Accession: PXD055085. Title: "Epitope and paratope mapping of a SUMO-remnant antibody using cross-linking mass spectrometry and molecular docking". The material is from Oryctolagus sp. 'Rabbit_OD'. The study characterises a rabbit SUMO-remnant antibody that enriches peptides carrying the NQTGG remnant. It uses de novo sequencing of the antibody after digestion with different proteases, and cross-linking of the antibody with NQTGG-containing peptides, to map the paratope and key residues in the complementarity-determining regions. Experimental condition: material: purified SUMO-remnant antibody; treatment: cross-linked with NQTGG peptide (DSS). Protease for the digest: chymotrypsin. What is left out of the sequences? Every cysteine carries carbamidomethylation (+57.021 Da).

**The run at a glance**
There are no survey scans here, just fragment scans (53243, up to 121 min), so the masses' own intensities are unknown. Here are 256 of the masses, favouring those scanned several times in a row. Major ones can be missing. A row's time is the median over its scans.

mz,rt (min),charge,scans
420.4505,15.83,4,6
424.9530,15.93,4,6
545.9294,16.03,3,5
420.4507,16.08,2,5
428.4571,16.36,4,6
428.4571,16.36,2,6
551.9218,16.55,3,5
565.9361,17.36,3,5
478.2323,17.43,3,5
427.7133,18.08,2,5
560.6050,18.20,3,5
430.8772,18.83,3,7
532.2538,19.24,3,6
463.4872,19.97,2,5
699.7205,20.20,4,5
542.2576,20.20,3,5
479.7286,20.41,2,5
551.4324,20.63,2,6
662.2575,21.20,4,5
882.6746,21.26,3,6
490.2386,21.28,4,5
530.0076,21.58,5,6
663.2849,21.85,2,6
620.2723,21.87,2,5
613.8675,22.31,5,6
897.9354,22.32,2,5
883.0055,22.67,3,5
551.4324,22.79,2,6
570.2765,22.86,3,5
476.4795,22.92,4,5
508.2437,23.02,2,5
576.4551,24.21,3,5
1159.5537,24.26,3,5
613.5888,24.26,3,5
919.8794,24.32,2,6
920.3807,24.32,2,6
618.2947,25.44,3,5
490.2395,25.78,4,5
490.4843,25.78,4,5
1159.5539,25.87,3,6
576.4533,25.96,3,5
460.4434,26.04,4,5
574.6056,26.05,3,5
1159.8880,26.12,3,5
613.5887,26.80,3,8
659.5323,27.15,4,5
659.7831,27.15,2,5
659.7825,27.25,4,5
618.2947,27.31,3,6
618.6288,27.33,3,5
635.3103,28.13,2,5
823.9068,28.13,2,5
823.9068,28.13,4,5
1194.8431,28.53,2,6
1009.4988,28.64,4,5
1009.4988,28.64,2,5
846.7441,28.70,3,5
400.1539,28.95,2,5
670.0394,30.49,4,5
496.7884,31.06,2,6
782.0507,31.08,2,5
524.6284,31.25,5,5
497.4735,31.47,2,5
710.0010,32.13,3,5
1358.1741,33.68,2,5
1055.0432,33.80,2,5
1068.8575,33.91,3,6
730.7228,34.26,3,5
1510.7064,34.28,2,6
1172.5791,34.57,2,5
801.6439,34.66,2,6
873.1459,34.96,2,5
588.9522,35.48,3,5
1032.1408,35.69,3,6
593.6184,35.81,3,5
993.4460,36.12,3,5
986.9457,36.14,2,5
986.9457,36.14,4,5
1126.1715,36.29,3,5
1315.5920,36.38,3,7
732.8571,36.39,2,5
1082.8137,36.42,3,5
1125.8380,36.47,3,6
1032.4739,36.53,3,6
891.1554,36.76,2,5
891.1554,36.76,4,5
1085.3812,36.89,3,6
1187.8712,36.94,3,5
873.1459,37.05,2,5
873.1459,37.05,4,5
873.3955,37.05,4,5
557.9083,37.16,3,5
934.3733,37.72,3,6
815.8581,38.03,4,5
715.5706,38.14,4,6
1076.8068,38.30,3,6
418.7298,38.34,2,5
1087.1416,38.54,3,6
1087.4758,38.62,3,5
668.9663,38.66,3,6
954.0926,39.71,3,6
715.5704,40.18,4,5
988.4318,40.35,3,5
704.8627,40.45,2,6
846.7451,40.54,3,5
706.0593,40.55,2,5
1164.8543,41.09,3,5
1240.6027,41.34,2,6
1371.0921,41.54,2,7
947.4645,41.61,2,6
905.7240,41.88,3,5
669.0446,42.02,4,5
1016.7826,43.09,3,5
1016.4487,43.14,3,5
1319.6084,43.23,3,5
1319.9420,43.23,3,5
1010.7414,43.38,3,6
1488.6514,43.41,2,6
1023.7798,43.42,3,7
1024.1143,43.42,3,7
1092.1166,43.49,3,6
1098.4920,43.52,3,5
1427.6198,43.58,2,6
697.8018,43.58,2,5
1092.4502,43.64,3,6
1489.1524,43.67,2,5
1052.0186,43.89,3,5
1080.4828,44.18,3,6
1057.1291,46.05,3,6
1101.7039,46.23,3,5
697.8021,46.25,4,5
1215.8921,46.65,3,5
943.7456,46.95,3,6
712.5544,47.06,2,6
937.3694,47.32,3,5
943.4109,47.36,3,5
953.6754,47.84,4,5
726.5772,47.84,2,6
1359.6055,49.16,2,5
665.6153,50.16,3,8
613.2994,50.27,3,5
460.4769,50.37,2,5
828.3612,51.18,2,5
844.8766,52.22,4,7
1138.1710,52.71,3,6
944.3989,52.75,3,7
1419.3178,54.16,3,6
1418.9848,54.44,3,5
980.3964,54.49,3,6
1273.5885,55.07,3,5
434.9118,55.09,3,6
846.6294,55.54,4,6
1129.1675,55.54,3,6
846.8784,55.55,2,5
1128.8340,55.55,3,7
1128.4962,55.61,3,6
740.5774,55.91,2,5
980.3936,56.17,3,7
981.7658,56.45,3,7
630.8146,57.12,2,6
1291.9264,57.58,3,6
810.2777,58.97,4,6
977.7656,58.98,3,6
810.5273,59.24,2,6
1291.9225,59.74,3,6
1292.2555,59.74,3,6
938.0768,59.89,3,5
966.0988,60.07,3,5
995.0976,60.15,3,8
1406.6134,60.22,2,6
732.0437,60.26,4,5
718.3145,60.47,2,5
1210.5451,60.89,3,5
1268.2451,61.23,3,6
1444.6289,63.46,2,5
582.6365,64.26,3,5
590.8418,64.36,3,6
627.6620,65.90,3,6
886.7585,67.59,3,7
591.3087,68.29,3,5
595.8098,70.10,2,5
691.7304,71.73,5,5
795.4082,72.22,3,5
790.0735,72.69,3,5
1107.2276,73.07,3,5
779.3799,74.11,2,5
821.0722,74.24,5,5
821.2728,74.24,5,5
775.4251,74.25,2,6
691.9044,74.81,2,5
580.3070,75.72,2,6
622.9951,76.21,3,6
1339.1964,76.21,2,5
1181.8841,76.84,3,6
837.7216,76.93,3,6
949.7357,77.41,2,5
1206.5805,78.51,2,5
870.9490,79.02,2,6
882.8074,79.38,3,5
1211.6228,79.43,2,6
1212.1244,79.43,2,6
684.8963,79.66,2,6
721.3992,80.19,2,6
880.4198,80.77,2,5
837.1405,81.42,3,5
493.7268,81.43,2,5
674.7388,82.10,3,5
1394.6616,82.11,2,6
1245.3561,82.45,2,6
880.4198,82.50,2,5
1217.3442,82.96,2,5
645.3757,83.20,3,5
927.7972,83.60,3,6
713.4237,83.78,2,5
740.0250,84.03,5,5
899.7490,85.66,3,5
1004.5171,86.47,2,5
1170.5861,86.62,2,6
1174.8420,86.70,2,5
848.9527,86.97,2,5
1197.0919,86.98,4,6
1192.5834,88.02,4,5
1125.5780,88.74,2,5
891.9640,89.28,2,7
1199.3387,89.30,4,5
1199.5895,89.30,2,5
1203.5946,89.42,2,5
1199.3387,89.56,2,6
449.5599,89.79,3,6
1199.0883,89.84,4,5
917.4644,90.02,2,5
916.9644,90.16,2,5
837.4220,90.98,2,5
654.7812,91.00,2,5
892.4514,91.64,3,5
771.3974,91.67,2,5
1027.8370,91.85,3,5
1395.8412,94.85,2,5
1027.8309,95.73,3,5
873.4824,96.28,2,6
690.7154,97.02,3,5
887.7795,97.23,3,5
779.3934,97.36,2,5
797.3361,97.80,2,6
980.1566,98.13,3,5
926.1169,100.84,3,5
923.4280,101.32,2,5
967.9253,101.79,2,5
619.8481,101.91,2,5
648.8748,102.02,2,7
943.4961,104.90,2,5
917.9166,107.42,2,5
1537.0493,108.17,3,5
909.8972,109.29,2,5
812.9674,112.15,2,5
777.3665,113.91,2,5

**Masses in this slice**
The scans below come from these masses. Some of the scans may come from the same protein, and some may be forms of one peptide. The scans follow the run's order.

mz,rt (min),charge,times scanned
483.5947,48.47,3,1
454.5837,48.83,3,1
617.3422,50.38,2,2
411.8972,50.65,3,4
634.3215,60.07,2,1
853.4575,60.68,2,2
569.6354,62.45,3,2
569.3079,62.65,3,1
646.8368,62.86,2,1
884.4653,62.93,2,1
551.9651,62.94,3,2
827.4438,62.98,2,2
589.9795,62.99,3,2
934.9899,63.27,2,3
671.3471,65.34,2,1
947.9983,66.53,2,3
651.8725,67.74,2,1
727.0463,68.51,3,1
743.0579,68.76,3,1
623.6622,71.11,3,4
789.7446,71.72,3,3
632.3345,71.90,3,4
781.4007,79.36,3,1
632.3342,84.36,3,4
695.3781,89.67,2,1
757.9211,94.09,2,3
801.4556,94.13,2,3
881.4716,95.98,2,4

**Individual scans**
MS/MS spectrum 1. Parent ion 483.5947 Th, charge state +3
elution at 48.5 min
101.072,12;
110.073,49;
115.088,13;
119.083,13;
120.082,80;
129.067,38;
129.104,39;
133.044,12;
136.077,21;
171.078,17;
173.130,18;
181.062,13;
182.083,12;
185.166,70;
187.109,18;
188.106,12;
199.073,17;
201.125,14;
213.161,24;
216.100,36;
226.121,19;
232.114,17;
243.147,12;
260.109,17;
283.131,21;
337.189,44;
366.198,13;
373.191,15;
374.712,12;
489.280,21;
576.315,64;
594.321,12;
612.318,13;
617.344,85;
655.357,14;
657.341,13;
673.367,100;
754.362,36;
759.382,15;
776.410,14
ID: TNGVRTFPSVRQS, probability 90%
Ions assigned: immonium Q 101.07 | immonium F 120.08 | internal-SV 187.11 | a2 188.11 | b2-NH3 199.07 | b2 216.10 | y6^2+ 337.19 | y3-NH3 373.19 | y4 489.28 | y5 576.32 | b6-NH3 612.32 | y11^2+ 617.34 | y6-H2O 655.36 | y6 673.37 | b7-NH3 759.38 | b7 776.41

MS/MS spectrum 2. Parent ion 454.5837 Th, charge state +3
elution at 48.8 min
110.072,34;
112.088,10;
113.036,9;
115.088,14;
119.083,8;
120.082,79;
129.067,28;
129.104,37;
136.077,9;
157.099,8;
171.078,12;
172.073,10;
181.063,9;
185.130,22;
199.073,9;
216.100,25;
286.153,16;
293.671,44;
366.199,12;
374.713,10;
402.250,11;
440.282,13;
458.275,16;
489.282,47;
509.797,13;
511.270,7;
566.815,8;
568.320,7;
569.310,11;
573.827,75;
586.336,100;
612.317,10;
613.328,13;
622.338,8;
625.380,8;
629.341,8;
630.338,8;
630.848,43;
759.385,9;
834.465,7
Compared with scan 1, the neutral mass is about 87.03 Da lighter. Shared peaks include that scan's b2. Shifted by that mass, divided by the ion's charge: that scan's y4 to 402.25 (y3 here), y5 to 489.28 (y4 here), y6 to 586.34 (y5 here), y6^2+ to 293.67 (y5^2+ here), y11^2+ to 573.83 (y10^2+ here).
ID: TNGVRTFPSVRQ, probability 99%
Ions assigned: immonium R-NH3 112.09 | immonium F 120.08 | y1-H2O 129.07 | internal-GV-CO 129.10 | internal-GV 157.10 | internal-NG 172.07 | b2-NH3 199.07 | b2 216.10 | y2-NH3 286.15 | y5^2+ 293.67 | y3 402.25 | y4 489.28 | b5-NH3 511.27 | y5-H2O 568.32 | y5-NH3 569.31 | y10^2+ 573.83 | y5 586.34 | b6-NH3 612.32 | y11-NH3^2+ 622.34 | b6 629.34 | y11^2+ 630.85 | b7-NH3 759.39

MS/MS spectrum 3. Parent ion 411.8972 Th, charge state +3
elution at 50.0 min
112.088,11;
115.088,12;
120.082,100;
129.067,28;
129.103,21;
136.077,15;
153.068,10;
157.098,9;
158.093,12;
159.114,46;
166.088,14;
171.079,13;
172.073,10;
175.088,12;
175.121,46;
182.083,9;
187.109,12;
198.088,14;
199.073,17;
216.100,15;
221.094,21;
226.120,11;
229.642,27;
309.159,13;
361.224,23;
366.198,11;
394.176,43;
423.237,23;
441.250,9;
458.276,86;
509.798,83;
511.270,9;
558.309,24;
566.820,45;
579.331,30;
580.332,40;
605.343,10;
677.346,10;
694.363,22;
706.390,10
Compared with scan 2, this peptide measures about 128.06 Da lighter. Shared peaks include scan 2's b2. Moved by the same mass, divided by the ion's charge: scan 2's y4 to 361.22 (y3 here), y5 to 458.28 (y4 here), y5^2+ to 229.64 (y4^2+ here), y10^2+ to 509.80 (y9^2+ here), y11^2+ to 566.82 (y10^2+ here).
ID: TNGVRTFPSVR, probability 99%
Ions assigned: immonium R-NH3 112.09 | immonium F 120.08 | internal-GV-CO 129.10 | internal-GV 157.10 | y1-NH3 158.09 | internal-SV-CO 159.11 | internal-NG 172.07 | y1 175.12 | internal-SV 187.11 | b2-H2O 198.09 | b2-NH3 199.07 | b2 216.10 | y4^2+ 229.64 | y3 361.22 | y7-NH3^2+ 423.24 | y4-NH3 441.25 | y4 458.28 | y9^2+ 509.80 | b5-NH3 511.27 | y10-NH3^2+ 558.31 | y10^2+ 566.82 | y5 605.34 | y6 706.39

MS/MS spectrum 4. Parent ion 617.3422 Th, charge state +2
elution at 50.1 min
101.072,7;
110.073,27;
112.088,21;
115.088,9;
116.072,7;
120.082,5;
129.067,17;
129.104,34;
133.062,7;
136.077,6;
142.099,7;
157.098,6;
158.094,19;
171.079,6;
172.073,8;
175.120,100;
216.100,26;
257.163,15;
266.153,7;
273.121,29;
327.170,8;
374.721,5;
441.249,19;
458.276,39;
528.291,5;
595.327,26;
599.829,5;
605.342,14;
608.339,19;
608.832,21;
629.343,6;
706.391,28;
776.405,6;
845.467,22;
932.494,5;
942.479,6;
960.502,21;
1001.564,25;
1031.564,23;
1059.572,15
The same neutral mass as scan 3, at another charge and at about the same time. Recurring here: scan 3's b2, y1, y4, y5 and y6.
ID: TNGVRTFPSVR, probability 99%
Ions assigned: immonium R-NH3 112.09 | immonium F 120.08 | internal-GV-CO 129.10 | internal-GV 157.10 | y1-NH3 158.09 | internal-NG 172.07 | y1 175.12 | b2 216.10 | y2-NH3 257.16 | b3 273.12 | y4-NH3 441.25 | y4 458.28 | b5 528.29 | y5 605.34 | parent-H2O^2+ 608.34 | parent-NH3^2+ 608.83 | b6 629.34 | y6 706.39 | b7 776.41 | y7-NH3 845.47 | b9-H2O 942.48 | b9 960.50 | y9-NH3 1001.56 | b10 1059.57

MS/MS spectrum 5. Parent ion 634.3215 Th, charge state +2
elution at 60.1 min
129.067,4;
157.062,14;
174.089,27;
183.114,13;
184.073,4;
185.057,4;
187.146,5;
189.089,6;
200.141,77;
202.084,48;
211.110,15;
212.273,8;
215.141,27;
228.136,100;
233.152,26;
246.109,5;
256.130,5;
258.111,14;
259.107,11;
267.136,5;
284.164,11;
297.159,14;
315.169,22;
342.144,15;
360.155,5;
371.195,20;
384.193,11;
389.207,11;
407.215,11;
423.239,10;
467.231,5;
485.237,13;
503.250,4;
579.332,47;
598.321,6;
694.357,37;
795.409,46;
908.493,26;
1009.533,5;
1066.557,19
ID: NSGTLTN[+0.9840]GVRTF, probability 99%
Ions assigned: a2 174.09 | b2-H2O 184.07 | b2-NH3 185.06 | internal-TL-CO 187.15 | b2 202.08 | internal-TL 215.14 | internal-SGT 246.11 | b3 259.11 | y2 267.14 | b4-H2O 342.14 | b4 360.16 | y7-H2O^2+ 389.21 | y3 423.24 | y5 579.33 | y6 694.36 | y7 795.41 | y8 908.49 | y9 1009.53 | y10 1066.56

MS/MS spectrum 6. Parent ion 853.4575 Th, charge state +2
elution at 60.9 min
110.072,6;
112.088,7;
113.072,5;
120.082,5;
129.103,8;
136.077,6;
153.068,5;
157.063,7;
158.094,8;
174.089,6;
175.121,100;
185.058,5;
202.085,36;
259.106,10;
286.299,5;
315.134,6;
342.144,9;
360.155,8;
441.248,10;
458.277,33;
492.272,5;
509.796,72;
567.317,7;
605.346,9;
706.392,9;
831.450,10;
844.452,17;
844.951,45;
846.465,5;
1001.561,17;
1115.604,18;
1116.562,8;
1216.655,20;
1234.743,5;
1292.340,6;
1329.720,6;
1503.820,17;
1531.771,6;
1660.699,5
Against scan 4, the neutral mass is about 472.23 Da heavier. Shared peaks include that scan's y1, y4, y5 and y6.
ID: NSGTLTNGVRTFPSVR, probability 99%
Ions assigned: immonium R-NH3 112.09 | immonium F 120.08 | y1-NH3 158.09 | a2 174.09 | y1 175.12 | b2-NH3 185.06 | b2 202.09 | b3 259.11 | b4-H2O 342.14 | b4 360.16 | y4-NH3 441.25 | y4 458.28 | y9^2+ 509.80 | y5 605.35 | y6 706.39 | parent-H2O^2+ 844.45 | parent-NH3^2+ 844.95 | y9-NH3 1001.56 | y10-NH3 1115.60 | y11-NH3 1216.66

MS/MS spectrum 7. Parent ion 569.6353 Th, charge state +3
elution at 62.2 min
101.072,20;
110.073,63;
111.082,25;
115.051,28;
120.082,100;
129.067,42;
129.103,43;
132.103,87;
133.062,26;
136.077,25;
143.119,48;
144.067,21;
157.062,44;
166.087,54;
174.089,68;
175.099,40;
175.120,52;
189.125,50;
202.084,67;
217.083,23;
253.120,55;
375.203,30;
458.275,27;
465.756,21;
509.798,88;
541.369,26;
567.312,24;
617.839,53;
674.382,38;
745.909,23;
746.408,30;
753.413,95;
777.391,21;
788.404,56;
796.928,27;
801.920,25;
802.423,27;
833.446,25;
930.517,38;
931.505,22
ID: TN[+0.9840]GVRTFPSVRQSSGL, probability 90%
Ions assigned: immonium Q 101.07 | immonium F 120.08 | y1 132.10 | y2 189.13 | b2 217.08 | y9^2+ 465.76 | y14^2+ 745.91 | y7 746.41 | b7 777.39 | b15^2+ 788.40 | y8 833.45 | y9 930.52

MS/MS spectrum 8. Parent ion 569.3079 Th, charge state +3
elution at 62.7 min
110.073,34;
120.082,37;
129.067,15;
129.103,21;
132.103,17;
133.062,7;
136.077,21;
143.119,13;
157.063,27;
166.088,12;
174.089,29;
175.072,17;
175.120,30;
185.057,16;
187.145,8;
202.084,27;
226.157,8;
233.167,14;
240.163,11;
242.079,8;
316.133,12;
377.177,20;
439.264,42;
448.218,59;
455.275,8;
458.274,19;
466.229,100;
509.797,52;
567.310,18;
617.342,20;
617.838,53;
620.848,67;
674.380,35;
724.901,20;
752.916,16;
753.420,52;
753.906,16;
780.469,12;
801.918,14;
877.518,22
Same neutral mass as scan 6, at another charge, but 2 min later. Shared peaks include that scan's b2, y1, y4 and y9^2+.
ID: NSGTLTNGVRTFPSVR, probability 90%
Ions assigned: immonium F 120.08 | a2 174.09 | y1 175.12 | b2-NH3 185.06 | b2 202.08 | b3-NH3 242.08 | y4 458.27 | y9^2+ 509.80 | y11^2+ 617.34 | y14^2+ 752.92

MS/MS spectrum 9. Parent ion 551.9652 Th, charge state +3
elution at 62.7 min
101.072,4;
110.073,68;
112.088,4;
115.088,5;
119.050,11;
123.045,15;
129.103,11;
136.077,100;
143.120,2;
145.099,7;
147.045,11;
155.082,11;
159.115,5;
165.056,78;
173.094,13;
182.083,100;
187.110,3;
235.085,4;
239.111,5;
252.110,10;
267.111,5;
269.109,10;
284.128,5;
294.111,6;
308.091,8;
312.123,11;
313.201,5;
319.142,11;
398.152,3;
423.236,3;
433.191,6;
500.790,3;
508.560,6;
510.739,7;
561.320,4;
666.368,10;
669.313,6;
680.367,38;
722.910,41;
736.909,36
ID: GVRTFPSVRQSSGLY, probability 90%
Ions assigned: immonium Q 101.07 | immonium R-NH3 112.09 | a2 129.10 | immonium Y 136.08 | internal-SV-CO 159.12 | y1 182.08 | internal-SV 187.11 | b3 313.20 | b9^2+ 500.79 | b5 561.32 | b13^2+ 680.37 | b14^2+ 736.91

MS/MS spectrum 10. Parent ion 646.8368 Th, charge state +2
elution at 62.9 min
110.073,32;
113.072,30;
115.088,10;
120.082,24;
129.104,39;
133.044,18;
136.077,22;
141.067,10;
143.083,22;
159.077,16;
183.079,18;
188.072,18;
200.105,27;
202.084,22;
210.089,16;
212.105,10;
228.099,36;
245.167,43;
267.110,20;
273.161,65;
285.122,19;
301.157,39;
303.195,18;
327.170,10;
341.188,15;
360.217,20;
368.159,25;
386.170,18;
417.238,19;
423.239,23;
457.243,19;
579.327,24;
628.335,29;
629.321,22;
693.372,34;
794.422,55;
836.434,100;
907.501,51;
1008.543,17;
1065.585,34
ID: [+26.0157]-NSGTLTNGVRTF, probability 85%
Ions assigned: a1 113.07 | immonium F 120.08 | b1 141.07 | internal-GT 159.08 | a2 200.11 | b2-H2O 210.09 | b2 228.10 | b3-H2O 267.11 | b3 285.12 | b4-H2O 368.16 | b4 386.17 | y3 423.24 | y5 579.33 | y6 693.37 | y7 794.42 | y8 907.50 | y9 1008.54 | y10 1065.59

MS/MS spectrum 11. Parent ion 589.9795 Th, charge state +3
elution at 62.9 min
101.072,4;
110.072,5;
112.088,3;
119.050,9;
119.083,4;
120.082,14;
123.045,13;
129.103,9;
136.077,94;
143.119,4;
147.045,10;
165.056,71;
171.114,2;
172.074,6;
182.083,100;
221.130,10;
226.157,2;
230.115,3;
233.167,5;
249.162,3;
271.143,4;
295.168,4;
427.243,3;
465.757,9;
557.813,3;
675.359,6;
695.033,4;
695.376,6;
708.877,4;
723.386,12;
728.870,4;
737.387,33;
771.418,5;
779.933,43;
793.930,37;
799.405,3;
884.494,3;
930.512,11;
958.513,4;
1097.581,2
Compared with scan 9, this peptide measures about 114.04 Da heavier. Recurring here: scan 9's y1. Moved by the same mass, divided by the ion's charge: that scan's b3 to 427.24 (b4 here), b5 to 675.36 (b6 here), b9^2+ to 557.81 (b10^2+ here), b13^2+ to 737.39 (b14^2+ here), b14^2+ to 793.93 (b15^2+ here).
ID: NGVRTFPSVRQSSGLY, probability 99%
Ions assigned: immonium Q 101.07 | immonium R-NH3 112.09 | immonium F 120.08 | immonium Y 136.08 | internal-GL-CO 143.12 | internal-GL 171.11 | b2 172.07 | y1 182.08 | b3 271.14 | y2 295.17 | b4 427.24 | b10^2+ 557.81 | b6 675.36 | b13^2+ 708.88 | b14-NH3^2+ 728.87 | b14^2+ 737.39 | b15^2+ 793.93 | b9 958.51

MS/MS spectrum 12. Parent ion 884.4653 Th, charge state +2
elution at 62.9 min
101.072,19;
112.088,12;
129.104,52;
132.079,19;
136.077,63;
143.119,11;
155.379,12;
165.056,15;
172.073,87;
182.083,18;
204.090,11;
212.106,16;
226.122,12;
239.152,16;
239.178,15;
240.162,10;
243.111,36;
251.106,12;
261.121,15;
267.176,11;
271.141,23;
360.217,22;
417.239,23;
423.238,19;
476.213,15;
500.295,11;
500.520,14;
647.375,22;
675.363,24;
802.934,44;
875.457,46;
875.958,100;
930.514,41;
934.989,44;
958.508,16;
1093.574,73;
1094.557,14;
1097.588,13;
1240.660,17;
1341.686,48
Same neutral mass as scan 11, at another charge and at about the same time. Shared peaks include scan 11's b2, b3, b6 and y1.
ID: NGVRTFPSVRQSSGLY, probability 90%
Ions assigned: immonium Q 101.07 | immonium R-NH3 112.09 | immonium Y 136.08 | b2 172.07 | y1 182.08 | b3 271.14 | b6 675.36 | parent-H2O^2+ 875.46 | parent-NH3^2+ 875.96 | y10 1093.57 | b10-NH3 1097.59 | y12 1341.69

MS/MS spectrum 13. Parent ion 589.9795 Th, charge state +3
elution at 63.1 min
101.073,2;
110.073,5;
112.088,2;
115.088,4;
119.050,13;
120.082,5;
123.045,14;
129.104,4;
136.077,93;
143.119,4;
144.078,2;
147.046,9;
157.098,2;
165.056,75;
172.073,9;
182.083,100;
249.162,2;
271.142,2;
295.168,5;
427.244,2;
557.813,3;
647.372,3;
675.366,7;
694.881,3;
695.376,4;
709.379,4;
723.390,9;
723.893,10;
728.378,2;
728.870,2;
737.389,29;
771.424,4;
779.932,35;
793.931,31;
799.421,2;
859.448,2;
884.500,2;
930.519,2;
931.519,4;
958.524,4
Same precursor as scan 11 and at about the same time. The peaks in common include that scan's b4, b6, b9, b10^2+, b14^2+, b15^2+, y1 and y2.
ID: NGVRTFPSVRQSSGLY, probability 99%
Ions assigned: immonium Q 101.07 | immonium R-NH3 112.09 | immonium F 120.08 | internal-GV-CO 129.10 | immonium Y 136.08 | a2 144.08 | internal-GV 157.10 | b2 172.07 | y1 182.08 | b3 271.14 | y2 295.17 | b4 427.24 | b10^2+ 557.81 | a6 647.37 | b6 675.37 | b14-H2O^2+ 728.38 | b14-NH3^2+ 728.87 | b14^2+ 737.39 | b15^2+ 793.93 | b8 859.45 | a9 930.52 | b9 958.52

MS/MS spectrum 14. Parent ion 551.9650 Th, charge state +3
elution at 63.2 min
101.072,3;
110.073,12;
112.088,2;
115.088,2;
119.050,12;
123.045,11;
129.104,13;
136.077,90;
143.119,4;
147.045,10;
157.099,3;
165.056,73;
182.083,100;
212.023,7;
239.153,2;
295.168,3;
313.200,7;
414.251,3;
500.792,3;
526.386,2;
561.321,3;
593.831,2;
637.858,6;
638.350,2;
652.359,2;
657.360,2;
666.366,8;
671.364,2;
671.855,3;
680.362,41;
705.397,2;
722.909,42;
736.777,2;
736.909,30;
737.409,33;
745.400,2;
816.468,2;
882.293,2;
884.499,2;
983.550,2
Same precursor as scan 9. Recurring here: that scan's b3, b5, b9^2+, b13^2+, b14^2+ and y1.
ID: GVRTFPSVRQSSGLY, probability 99%
Ions assigned: immonium Q 101.07 | immonium R-NH3 112.09 | a2 129.10 | immonium Y 136.08 | b2 157.10 | y1 182.08 | y2 295.17 | b3 313.20 | b4 414.25 | b9^2+ 500.79 | b5 561.32 | b13-H2O^2+ 671.36 | b13-NH3^2+ 671.86 | b13^2+ 680.36 | b14^2+ 736.91 | b14^2+ 13C 737.41 | b7 745.40 | b9-NH3 983.55

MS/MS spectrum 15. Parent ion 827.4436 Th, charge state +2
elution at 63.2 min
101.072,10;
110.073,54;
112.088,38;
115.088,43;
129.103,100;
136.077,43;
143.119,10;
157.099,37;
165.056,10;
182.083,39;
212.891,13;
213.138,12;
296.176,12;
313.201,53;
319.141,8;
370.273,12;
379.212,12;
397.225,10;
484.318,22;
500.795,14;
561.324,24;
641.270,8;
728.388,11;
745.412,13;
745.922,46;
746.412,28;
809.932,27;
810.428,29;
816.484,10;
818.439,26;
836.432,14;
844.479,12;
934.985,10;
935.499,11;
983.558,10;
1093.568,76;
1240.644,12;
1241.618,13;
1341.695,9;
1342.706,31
Same neutral mass as scan 14, at another charge and at about the same time. The peaks in common include that scan's b2, b3, b5, b7, b9^2+ and y1.
ID: GVRTFPSVRQSSGLY, probability 99%
Ions assigned: immonium Q 101.07 | immonium R-NH3 112.09 | a2 129.10 | immonium Y 136.08 | b2 157.10 | y1 182.08 | b3-NH3 296.18 | b3 313.20 | b4-NH3 397.23 | b9^2+ 500.80 | b5 561.32 | b14-NH3^2+ 728.39 | b7 745.41 | y7 810.43 | a8 816.48 | parent-H2O^2+ 818.44 | b8 844.48 | b9-NH3 983.56 | y10 1093.57 | y11 1240.64 | y12 1341.70 | b13-NH3 1342.71

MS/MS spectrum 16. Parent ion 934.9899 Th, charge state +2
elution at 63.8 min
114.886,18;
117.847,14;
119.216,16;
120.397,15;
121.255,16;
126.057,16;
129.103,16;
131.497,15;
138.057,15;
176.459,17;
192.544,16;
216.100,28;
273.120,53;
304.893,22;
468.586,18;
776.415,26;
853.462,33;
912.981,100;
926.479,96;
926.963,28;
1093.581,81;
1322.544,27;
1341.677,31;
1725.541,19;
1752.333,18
Compared with scan 12, this peptide measures about 101.05 Da heavier. Recurring here: scan 12's y10 and y12. Shifted by that mass: that scan's b2 to 273.12 (b3 here), b6 to 776.42 (b7 here).
ID: TNGVRTFPSVRQSSGLY, probability 90%
Ions assigned: b2 216.10 | b3 273.12 | b7 776.42 | parent-NH3^2+ 926.48 | y10 1093.58 | y12 1341.68

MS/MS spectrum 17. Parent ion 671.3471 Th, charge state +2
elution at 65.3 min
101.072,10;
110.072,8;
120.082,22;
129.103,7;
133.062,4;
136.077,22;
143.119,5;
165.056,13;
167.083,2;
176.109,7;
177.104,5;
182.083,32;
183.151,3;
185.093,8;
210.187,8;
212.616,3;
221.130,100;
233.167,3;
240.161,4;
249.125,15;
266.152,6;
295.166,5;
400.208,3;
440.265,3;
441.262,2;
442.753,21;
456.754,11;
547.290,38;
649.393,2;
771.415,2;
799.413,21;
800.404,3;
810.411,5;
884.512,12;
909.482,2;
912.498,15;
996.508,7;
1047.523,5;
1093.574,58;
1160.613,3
Compared with scan 15, this peptide measures about 312.19 Da lighter. Shared peaks include scan 15's y1, y7 and y10. Moved by the same mass: scan 15's b5 to 249.13 (b2 here).
ID: TFPSVRQSSGLY, probability 99%
Ions assigned: immonium Q 101.07 | immonium F 120.08 | immonium Y 136.08 | internal-PS-H2O 167.08 | y1 182.08 | internal-PS 185.09 | a2 221.13 | b2 249.13 | y2 295.17 | b7-NH3^2+ 400.21 | internal-PSVR 440.27 | y10^2+ 547.29 | b7-NH3 799.41 | y7 810.41 | y8 909.48 | y9 996.51 | b10 1047.52 | y10 1093.57 | b11 1160.61

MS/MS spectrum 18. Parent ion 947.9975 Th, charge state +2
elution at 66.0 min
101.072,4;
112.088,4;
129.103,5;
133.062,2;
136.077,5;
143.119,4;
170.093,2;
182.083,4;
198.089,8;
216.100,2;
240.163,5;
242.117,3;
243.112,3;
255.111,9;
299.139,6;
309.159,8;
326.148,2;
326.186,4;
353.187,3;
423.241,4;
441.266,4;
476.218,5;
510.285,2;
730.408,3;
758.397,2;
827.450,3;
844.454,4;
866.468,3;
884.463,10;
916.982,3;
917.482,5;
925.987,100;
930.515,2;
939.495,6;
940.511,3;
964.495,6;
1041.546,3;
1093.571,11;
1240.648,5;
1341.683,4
ID: [+26.0157]-TNGVRTFPSVRQSSGLY, probability 40%
Ions assigned: immonium Q 101.07 | immonium R-NH3 112.09 | immonium Y 136.08 | y1 182.08 | b2 242.12 | b3 299.14 | y15^2+ 827.45 | y16^2+ 884.46 | parent-NH3^2+ 939.50 | y10 1093.57 | y11 1240.65 | y12 1341.68

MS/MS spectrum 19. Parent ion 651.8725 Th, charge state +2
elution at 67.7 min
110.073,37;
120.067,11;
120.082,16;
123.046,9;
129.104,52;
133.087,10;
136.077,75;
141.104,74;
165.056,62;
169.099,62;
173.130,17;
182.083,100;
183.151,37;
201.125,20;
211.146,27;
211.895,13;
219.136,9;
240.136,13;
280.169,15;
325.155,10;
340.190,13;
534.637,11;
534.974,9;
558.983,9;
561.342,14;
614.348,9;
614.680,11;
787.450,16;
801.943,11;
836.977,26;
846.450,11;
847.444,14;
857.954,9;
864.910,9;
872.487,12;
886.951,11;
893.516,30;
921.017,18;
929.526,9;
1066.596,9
ID: VKGYLPEPVTVT, probability 60%
Ions assigned: y1 120.07 | immonium Y 136.08 | y2-H2O 201.13 | b2-NH3 211.15 | y2 219.14 | b5 561.34 | b7 787.45 | b10-H2O 1066.60

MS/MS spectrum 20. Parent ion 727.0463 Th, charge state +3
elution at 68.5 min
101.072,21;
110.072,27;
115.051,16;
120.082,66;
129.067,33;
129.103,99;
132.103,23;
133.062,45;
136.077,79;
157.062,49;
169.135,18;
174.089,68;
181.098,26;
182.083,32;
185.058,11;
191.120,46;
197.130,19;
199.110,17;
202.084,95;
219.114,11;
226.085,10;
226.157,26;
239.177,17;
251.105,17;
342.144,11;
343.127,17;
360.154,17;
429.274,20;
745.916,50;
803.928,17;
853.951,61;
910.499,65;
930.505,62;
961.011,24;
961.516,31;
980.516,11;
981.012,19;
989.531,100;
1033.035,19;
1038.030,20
Relative to scan 7, this peptide measures about 472.23 Da heavier. The peaks in common include that scan's y1, y9 and y14^2+.
ID: NSGTLTN[+0.9840]GVRTFPSVRQSSGL, probability 90%
Ions assigned: immonium Q 101.07 | immonium F 120.08 | y1 132.10 | a2 174.09 | b2-NH3 185.06 | b2 202.08 | b4-H2O 342.14 | b4-NH3 343.13 | b4 360.15 | y14^2+ 745.92 | y16^2+ 853.95 | y17^2+ 910.50 | y9 930.51 | y18^2+ 961.01 | y18^2+ 13C 961.52 | y19-H2O^2+ 980.52 | y19-NH3^2+ 981.01 | y19^2+ 989.53 | y20^2+ 1033.04

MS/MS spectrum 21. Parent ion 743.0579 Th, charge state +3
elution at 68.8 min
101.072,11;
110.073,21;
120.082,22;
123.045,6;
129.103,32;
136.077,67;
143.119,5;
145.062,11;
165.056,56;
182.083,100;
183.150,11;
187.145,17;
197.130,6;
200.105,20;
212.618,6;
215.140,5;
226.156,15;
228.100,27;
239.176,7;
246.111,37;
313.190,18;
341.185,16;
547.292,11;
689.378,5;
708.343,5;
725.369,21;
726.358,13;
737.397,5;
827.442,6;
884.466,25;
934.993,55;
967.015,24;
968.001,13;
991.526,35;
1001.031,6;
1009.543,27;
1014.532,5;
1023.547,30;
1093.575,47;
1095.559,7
Compared with scan 11, this peptide measures about 459.24 Da heavier. Recurring here: scan 11's y1. Shifted by that mass, divided by the ion's charge: scan 11's b14^2+ to 967.02 (b19^2+ here), b15^2+ to 1023.55 (b20^2+ here).
ID: SGTLTNGVRTFPSVRQSSGLY, probability 90%
Ions assigned: immonium Q 101.07 | immonium F 120.08 | immonium Y 136.08 | b2 145.06 | y1 182.08 | internal-TL-CO 187.15 | internal-TL-H2O 197.13 | internal-TL 215.14 | b3-H2O 228.10 | b3 246.11 | b4-H2O 341.19 | y10^2+ 547.29 | y15^2+ 827.44 | y16^2+ 884.47 | y17^2+ 934.99 | b19^2+ 967.02 | y18^2+ 991.53 | b20-H2O^2+ 1014.53 | b20^2+ 1023.55 | y10 1093.58

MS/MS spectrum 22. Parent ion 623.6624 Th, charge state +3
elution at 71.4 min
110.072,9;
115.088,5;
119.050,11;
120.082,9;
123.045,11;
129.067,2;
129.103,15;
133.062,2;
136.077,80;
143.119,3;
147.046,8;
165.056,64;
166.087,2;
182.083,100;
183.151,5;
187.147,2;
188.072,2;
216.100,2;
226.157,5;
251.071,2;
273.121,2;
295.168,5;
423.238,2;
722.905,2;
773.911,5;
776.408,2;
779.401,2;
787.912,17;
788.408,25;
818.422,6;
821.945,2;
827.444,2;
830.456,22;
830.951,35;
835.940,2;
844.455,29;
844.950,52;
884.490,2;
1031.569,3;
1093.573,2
Same neutral mass as scan 16, in a different charge state, but 8 min later. The peaks in common include scan 16's b2, b3, b7 and y10.
ID: TNGVRTFPSVRQSSGLY, probability 90%
Ions assigned: immonium F 120.08 | immonium Y 136.08 | y1 182.08 | b2 216.10 | b3 273.12 | y2 295.17 | b7 776.41 | b15-NH3^2+ 779.40 | b15^2+ 787.91 | b15^2+ 13C 788.41 | y15^2+ 827.44 | b16-NH3^2+ 835.94 | b16^2+ 844.46 | b16^2+ 13C 844.95 | y10 1093.57

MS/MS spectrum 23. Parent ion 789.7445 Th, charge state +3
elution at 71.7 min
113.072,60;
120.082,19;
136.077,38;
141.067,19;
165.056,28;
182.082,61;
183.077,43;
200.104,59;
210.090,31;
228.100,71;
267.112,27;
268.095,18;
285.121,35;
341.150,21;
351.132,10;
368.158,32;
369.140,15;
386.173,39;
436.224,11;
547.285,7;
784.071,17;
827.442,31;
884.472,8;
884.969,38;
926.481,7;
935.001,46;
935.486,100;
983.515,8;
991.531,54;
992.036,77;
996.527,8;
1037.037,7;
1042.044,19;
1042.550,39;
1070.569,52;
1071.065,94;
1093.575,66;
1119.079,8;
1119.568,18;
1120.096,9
Against scan 10, this peptide measures about 1074.55 Da heavier. Shared peaks include that scan's b1, b2, b3 and b4.
ID: [+26.0157]-NSGTLTNGVRTFPSVRQSSGLY, probability 90%
Ions assigned: a1 113.07 | immonium F 120.08 | immonium Y 136.08 | b1 141.07 | y1 182.08 | a2 200.10 | b2-H2O 210.09 | b2 228.10 | b3-H2O 267.11 | b3-NH3 268.10 | b3 285.12 | b4-H2O 368.16 | b4-NH3 369.14 | b4 386.17 | y10^2+ 547.29 | parent-NH3^3+ 784.07 | y15^2+ 827.44 | y16^2+ 884.47 | y17-NH3^2+ 926.48 | y17^2+ 935.00 | y18^2+ 991.53 | y18^2+ 13C 992.04 | y9 996.53 | b20^2+ 1037.04 | y19^2+ 1042.04 | y19^2+ 13C 1042.55 | y20^2+ 1070.57 | y20^2+ 13C 1071.07 | y10 1093.58

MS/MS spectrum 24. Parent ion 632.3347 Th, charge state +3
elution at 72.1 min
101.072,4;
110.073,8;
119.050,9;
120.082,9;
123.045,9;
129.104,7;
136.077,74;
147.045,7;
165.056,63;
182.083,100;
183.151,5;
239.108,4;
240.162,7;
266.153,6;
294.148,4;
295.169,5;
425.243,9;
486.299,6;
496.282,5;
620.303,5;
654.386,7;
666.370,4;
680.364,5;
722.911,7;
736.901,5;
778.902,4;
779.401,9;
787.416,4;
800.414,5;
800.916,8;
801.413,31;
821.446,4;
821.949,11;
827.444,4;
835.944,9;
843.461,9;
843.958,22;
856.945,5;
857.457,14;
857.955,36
ID: [+26.0157]-TNGVRTFPSVRQSSGLY, probability 40%
Ions assigned: immonium Q 101.07 | immonium F 120.08 | immonium Y 136.08 | y1 182.08 | y2 295.17 | b15^2+ 800.92 | y15^2+ 827.44 | b16^2+ 857.46

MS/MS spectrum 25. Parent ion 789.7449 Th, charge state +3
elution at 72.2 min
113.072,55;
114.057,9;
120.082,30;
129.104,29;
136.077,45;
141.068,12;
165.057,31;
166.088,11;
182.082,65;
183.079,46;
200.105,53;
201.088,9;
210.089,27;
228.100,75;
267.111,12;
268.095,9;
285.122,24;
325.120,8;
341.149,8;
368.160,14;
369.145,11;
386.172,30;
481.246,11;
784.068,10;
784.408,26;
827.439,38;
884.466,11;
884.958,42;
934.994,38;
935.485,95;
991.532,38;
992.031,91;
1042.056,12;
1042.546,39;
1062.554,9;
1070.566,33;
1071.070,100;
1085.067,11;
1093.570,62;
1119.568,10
ID: [+26.0157]-NSGTLTNGVRTFPSVRQSSGLY, probability 40%
Ions assigned: a1 113.07 | immonium F 120.08 | immonium Y 136.08 | b1 141.07 | y1 182.08 | a2 200.11 | b2-H2O 210.09 | b2 228.10 | b3-H2O 267.11 | b3-NH3 268.10 | b3 285.12 | b4-H2O 368.16 | b4-NH3 369.15 | b4 386.17 | b5-H2O 481.25 | parent-NH3^3+ 784.07 | parent-NH3^3+ 13C 784.41 | y15^2+ 827.44 | y16^2+ 884.47 | y17^2+ 934.99 | y18^2+ 991.53 | y19^2+ 1042.06 | y20^2+ 1070.57 | b21-NH3^2+ 1085.07 | y10 1093.57

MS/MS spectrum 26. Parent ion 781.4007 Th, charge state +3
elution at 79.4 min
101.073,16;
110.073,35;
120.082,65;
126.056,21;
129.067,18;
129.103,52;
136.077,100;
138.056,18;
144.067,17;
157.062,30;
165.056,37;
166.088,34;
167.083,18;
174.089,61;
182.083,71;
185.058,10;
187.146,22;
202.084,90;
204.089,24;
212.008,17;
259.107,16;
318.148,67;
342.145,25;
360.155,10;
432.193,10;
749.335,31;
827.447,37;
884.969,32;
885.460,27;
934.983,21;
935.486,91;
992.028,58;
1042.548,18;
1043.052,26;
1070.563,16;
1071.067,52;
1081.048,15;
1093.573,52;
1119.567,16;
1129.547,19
Compared with scan 20, the neutral mass is about 163.06 Da heavier. Shared peaks include that scan's b2 and b4. Shifted by that mass, divided by the ion's charge: scan 20's y9 to 1093.57 (y10 here), y14^2+ to 827.45 (y15^2+ here), y16^2+ to 935.49 (y17^2+ here), y17^2+ to 992.03 (y18^2+ here), y18^2+ to 1042.55 (y19^2+ here).
ID: NSGTLTN[+0.9840]GVRTFPSVRQSSGLY, probability 90%
Ions assigned: immonium Q 101.07 | immonium F 120.08 | immonium Y 136.08 | a2 174.09 | y1 182.08 | b2-NH3 185.06 | b2 202.08 | b3 259.11 | b4-H2O 342.15 | b4 360.16 | y15^2+ 827.45 | y16^2+ 884.97 | y17^2+ 935.49 | y18^2+ 992.03 | y19^2+ 1042.55 | y19^2+ 13C 1043.05 | y20^2+ 1071.07 | y10 1093.57

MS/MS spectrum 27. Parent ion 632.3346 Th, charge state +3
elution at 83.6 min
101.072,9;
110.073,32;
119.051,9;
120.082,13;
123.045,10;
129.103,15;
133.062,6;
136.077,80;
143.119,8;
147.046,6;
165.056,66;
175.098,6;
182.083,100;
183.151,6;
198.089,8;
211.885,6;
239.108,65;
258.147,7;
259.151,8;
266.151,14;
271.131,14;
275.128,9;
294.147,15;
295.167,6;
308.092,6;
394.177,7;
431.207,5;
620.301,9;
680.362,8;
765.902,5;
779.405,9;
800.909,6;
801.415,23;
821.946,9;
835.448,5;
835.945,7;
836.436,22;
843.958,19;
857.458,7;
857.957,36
ID: [+26.0157]-TNGVRTFPSVRQSSGLY, probability 30%
Ions assigned: immonium Q 101.07 | immonium F 120.08 | immonium Y 136.08 | y1 182.08 | internal-SGL 258.15 | y2 295.17 | b15^2+ 800.91 | b16^2+ 857.46

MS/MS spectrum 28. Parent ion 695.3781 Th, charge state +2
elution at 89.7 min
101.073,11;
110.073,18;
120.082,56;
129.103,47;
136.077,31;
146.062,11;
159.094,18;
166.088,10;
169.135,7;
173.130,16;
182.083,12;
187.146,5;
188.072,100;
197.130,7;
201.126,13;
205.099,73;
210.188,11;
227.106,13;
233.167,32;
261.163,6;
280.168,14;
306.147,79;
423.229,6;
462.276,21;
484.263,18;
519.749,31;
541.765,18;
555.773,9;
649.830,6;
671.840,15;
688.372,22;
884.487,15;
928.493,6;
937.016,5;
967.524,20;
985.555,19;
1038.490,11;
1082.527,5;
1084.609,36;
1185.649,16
ID: KGYLPEPVTVTW, probability 99%
Ions assigned: immonium Y 136.08 | immonium W 159.09 | internal-PV-CO 169.14 | internal-VT-CO 173.13 | internal-PV 197.13 | internal-VT 201.13 | y1 205.10 | internal-PE 227.11 | y2 306.15 | internal-PEPV 423.23 | b4 462.28 | b9-H2O^2+ 484.26 | b6 688.37 | b8 884.49 | y8 928.49 | b9-H2O 967.52 | b9 985.56 | b10 1084.61 | b11 1185.65

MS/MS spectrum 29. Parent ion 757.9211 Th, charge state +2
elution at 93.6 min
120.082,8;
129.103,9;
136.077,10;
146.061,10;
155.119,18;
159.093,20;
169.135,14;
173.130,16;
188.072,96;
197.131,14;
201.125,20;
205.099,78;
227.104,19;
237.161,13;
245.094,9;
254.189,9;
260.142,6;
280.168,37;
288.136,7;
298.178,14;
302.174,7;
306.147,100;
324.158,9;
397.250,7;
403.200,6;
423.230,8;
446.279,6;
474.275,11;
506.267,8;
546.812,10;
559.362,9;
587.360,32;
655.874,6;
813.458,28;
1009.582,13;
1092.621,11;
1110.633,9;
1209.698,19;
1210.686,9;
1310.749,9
Relative to scan 28, the neutral mass is about 125.09 Da heavier. The peaks in common include scan 28's y1 and y2. Shifted by that mass: scan 28's b4 to 587.36 (b5 here), b6 to 813.46 (b7 here), b8 to 1009.58 (b9 here), b9 to 1110.63 (b10 here), b10 to 1209.70 (b11 here).
ID: [+26.0157]-VKGYLPEPVTVTW, probability 75%
Ions assigned: immonium Y 136.08 | immonium W 159.09 | internal-PV-CO 169.14 | internal-VT-CO 173.13 | internal-PV 197.13 | internal-VT 201.13 | y1 205.10 | internal-PE 227.10 | b2-NH3 237.16 | b2 254.19 | internal-PVT-H2O 280.17 | y2-H2O 288.14 | internal-PVT 298.18 | internal-TVT 302.17 | y2 306.15 | internal-PEP 324.16 | internal-PVTV 397.25 | internal-PEPV 423.23 | a4 446.28 | b4 474.28 | y4 506.27 | b10-H2O^2+ 546.81 | a5 559.36 | b5 587.36 | b12^2+ 655.87 | b7 813.46 | b9 1009.58 | b10-H2O 1092.62 | b10 1110.63 | b11 1209.70 | b12 1310.75

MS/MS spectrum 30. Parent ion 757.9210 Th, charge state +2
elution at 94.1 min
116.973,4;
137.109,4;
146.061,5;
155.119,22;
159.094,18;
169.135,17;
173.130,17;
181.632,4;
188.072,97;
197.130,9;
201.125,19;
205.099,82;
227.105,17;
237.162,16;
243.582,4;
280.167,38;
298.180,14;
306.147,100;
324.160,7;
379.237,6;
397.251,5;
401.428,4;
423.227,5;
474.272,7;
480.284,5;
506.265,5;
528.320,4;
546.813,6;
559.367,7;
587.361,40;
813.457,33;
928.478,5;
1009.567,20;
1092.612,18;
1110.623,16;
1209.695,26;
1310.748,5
Against scan 28, the neutral mass is about 125.09 Da heavier. The peaks in common include scan 28's y1, y2 and y8. Moved by the same mass: that scan's b4 to 587.36 (b5 here), b6 to 813.46 (b7 here), b8 to 1009.57 (b9 here), b9 to 1110.62 (b10 here), b10 to 1209.70 (b11 here).
ID: [+26.0157]-VKGYLPEPVTVTW, probability 65%
Ions assigned: immonium W 159.09 | internal-PV-CO 169.14 | internal-VT-CO 173.13 | internal-PV 197.13 | internal-VT 201.13 | y1 205.10 | internal-PE 227.11 | b2-NH3 237.16 | internal-PVT-H2O 280.17 | internal-PVT 298.18 | y2 306.15 | internal-PEP 324.16 | internal-PVTV 397.25 | internal-PEPV 423.23 | b4 474.27 | y4 506.27 | b10-H2O^2+ 546.81 | a5 559.37 | b5 587.36 | b7 813.46 | y8 928.48 | b9 1009.57 | b10-H2O 1092.61 | b10 1110.62 | b11 1209.70 | b12 1310.75

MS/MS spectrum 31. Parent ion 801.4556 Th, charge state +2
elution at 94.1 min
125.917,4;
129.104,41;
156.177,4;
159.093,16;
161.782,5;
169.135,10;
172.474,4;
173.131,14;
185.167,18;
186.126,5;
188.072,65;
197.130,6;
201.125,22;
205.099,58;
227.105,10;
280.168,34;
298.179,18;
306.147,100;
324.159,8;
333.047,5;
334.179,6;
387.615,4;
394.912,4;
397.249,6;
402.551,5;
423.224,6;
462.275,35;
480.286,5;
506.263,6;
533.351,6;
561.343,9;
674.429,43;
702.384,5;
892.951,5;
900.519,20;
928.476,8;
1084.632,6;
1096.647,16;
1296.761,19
Relative to scan 28, the neutral mass is about 212.15 Da heavier. Shared peaks include scan 28's y1, y2 and y8. Moved by the same mass: scan 28's b4 to 674.43 (b6 here), b6 to 900.52 (b8 here), b8 to 1096.65 (b10 here), b10 to 1296.76 (b12 here).
ID: LVKGYLPEPVTVTW, probability 90%
Ions assigned: immonium W 159.09 | internal-PV-CO 169.14 | internal-VT-CO 173.13 | a2 185.17 | internal-KG 186.13 | internal-PV 197.13 | internal-VT 201.13 | y1 205.10 | internal-PE 227.11 | internal-PVT-H2O 280.17 | internal-PVT 298.18 | y2 306.15 | internal-PEP 324.16 | internal-GYL 334.18 | internal-PVTV 397.25 | internal-PEPV 423.22 | internal-KGYL 462.28 | y4 506.26 | a5 533.35 | b5 561.34 | b6 674.43 | y6 702.38 | b8 900.52 | y8 928.48 | b10 1096.65 | b12 1296.76

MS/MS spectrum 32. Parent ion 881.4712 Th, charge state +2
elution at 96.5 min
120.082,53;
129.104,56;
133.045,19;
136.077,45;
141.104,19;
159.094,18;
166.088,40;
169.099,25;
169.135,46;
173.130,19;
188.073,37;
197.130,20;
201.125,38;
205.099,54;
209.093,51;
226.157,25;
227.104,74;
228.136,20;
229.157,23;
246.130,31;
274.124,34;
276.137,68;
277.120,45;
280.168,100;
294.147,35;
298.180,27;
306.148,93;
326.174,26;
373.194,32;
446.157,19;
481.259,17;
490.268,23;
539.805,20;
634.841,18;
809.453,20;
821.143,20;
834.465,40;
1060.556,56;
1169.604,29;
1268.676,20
Compared with scan 31, the neutral mass is about 160.03 Da heavier. Recurring here: that scan's y1 and y2. Shifted by that mass: scan 31's b6 to 834.47 (b7 here), b8 to 1060.56 (b9 here).
ID: CLVKGYLPEPVTVTW, probability 90%
Ions assigned: a1 133.05 | immonium Y 136.08 | immonium W 159.09 | y1 205.10 | a2 246.13 | b2 274.12 | internal-PVT-H2O 280.17 | internal-PVT 298.18 | y2 306.15 | internal-EPV 326.17 | b3 373.19 | b7 834.47 | b9 1060.56

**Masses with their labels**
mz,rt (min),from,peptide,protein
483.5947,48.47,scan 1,TNGVRTFPSVRQS,Ig gamma chain C region (P01870)
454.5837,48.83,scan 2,TNGVRTFPSVRQ,Ig gamma chain C region (P01870)
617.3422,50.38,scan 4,TNGVRTFPSVR,Ig gamma chain C region (P01870)
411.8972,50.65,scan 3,TNGVRTFPSVR,Ig gamma chain C region (P01870)
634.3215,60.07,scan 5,NSGTLTN[+0.9840]GVRTF,Ig gamma chain C region (P01870)
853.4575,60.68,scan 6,NSGTLTNGVRTFPSVR,Ig gamma chain C region (P01870)
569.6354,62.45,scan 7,TN[+0.9840]GVRTFPSVRQSSGL,Ig gamma chain C region (P01870)
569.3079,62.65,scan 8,NSGTLTNGVRTFPSVR,Ig gamma chain C region (P01870)
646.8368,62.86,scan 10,[+26.0157]-NSGTLTNGVRTF,Ig gamma chain C region (P01870)
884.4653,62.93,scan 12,NGVRTFPSVRQSSGLY,Ig gamma chain C region (P01870)
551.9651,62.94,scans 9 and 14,GVRTFPSVRQSSGLY,Ig gamma chain C region (P01870)
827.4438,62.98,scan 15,GVRTFPSVRQSSGLY,Ig gamma chain C region (P01870)
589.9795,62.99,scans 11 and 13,NGVRTFPSVRQSSGLY,Ig gamma chain C region (P01870)
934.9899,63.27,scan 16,TNGVRTFPSVRQSSGLY,Ig gamma chain C region (P01870)
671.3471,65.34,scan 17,TFPSVRQSSGLY,Ig gamma chain C region (P01870)
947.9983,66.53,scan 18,[+26.0157]-TNGVRTFPSVRQSSGLY (only a guess),"Ig gamma chain C region (P01870), if the peptide is right"
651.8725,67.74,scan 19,VKGYLPEPVTVT (uncertain),"Ig gamma chain C region (P01870), if the peptide is right"
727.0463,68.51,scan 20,NSGTLTN[+0.9840]GVRTFPSVRQSSGL,Ig gamma chain C region (P01870)
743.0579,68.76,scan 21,SGTLTNGVRTFPSVRQSSGLY,Ig gamma chain C region (P01870)
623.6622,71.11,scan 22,TNGVRTFPSVRQSSGLY,Ig gamma chain C region (P01870)
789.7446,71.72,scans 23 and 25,[+26.0157]-NSGTLTNGVRTFPSVRQSSGLY,Ig gamma chain C region (P01870)
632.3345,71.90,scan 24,[+26.0157]-TNGVRTFPSVRQSSGLY (only a guess),"Ig gamma chain C region (P01870), if the peptide is right"
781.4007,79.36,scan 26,NSGTLTN[+0.9840]GVRTFPSVRQSSGLY,Ig gamma chain C region (P01870)
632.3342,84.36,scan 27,[+26.0157]-TNGVRTFPSVRQSSGLY (only a guess),"Ig gamma chain C region (P01870), if the peptide is right"
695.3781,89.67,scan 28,KGYLPEPVTVTW,Ig gamma chain C region (P01870)
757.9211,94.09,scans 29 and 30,[+26.0157]-VKGYLPEPVTVTW (uncertain),"Ig gamma chain C region (P01870), if the peptide is right"
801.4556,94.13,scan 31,LVKGYLPEPVTVTW,Ig gamma chain C region (P01870)
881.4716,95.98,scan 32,CLVKGYLPEPVTVTW,Ig gamma chain C region (P01870)

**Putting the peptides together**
- Scans 1, 2, 3, 4, 5, 6, 7, 8, 9, 10, 11, 12, 13, 14, 15, 16, 17, 20, 21, 22, 23, 26, 28, 31 and 32: 16 peptides of Ig gamma chain C region (P01870, Oryctolagus cuniculus). These scans cover residues 27-63 of its 323 residues. Scans 18, 19, 24, 25, 27, 29 and 30 may belong here too.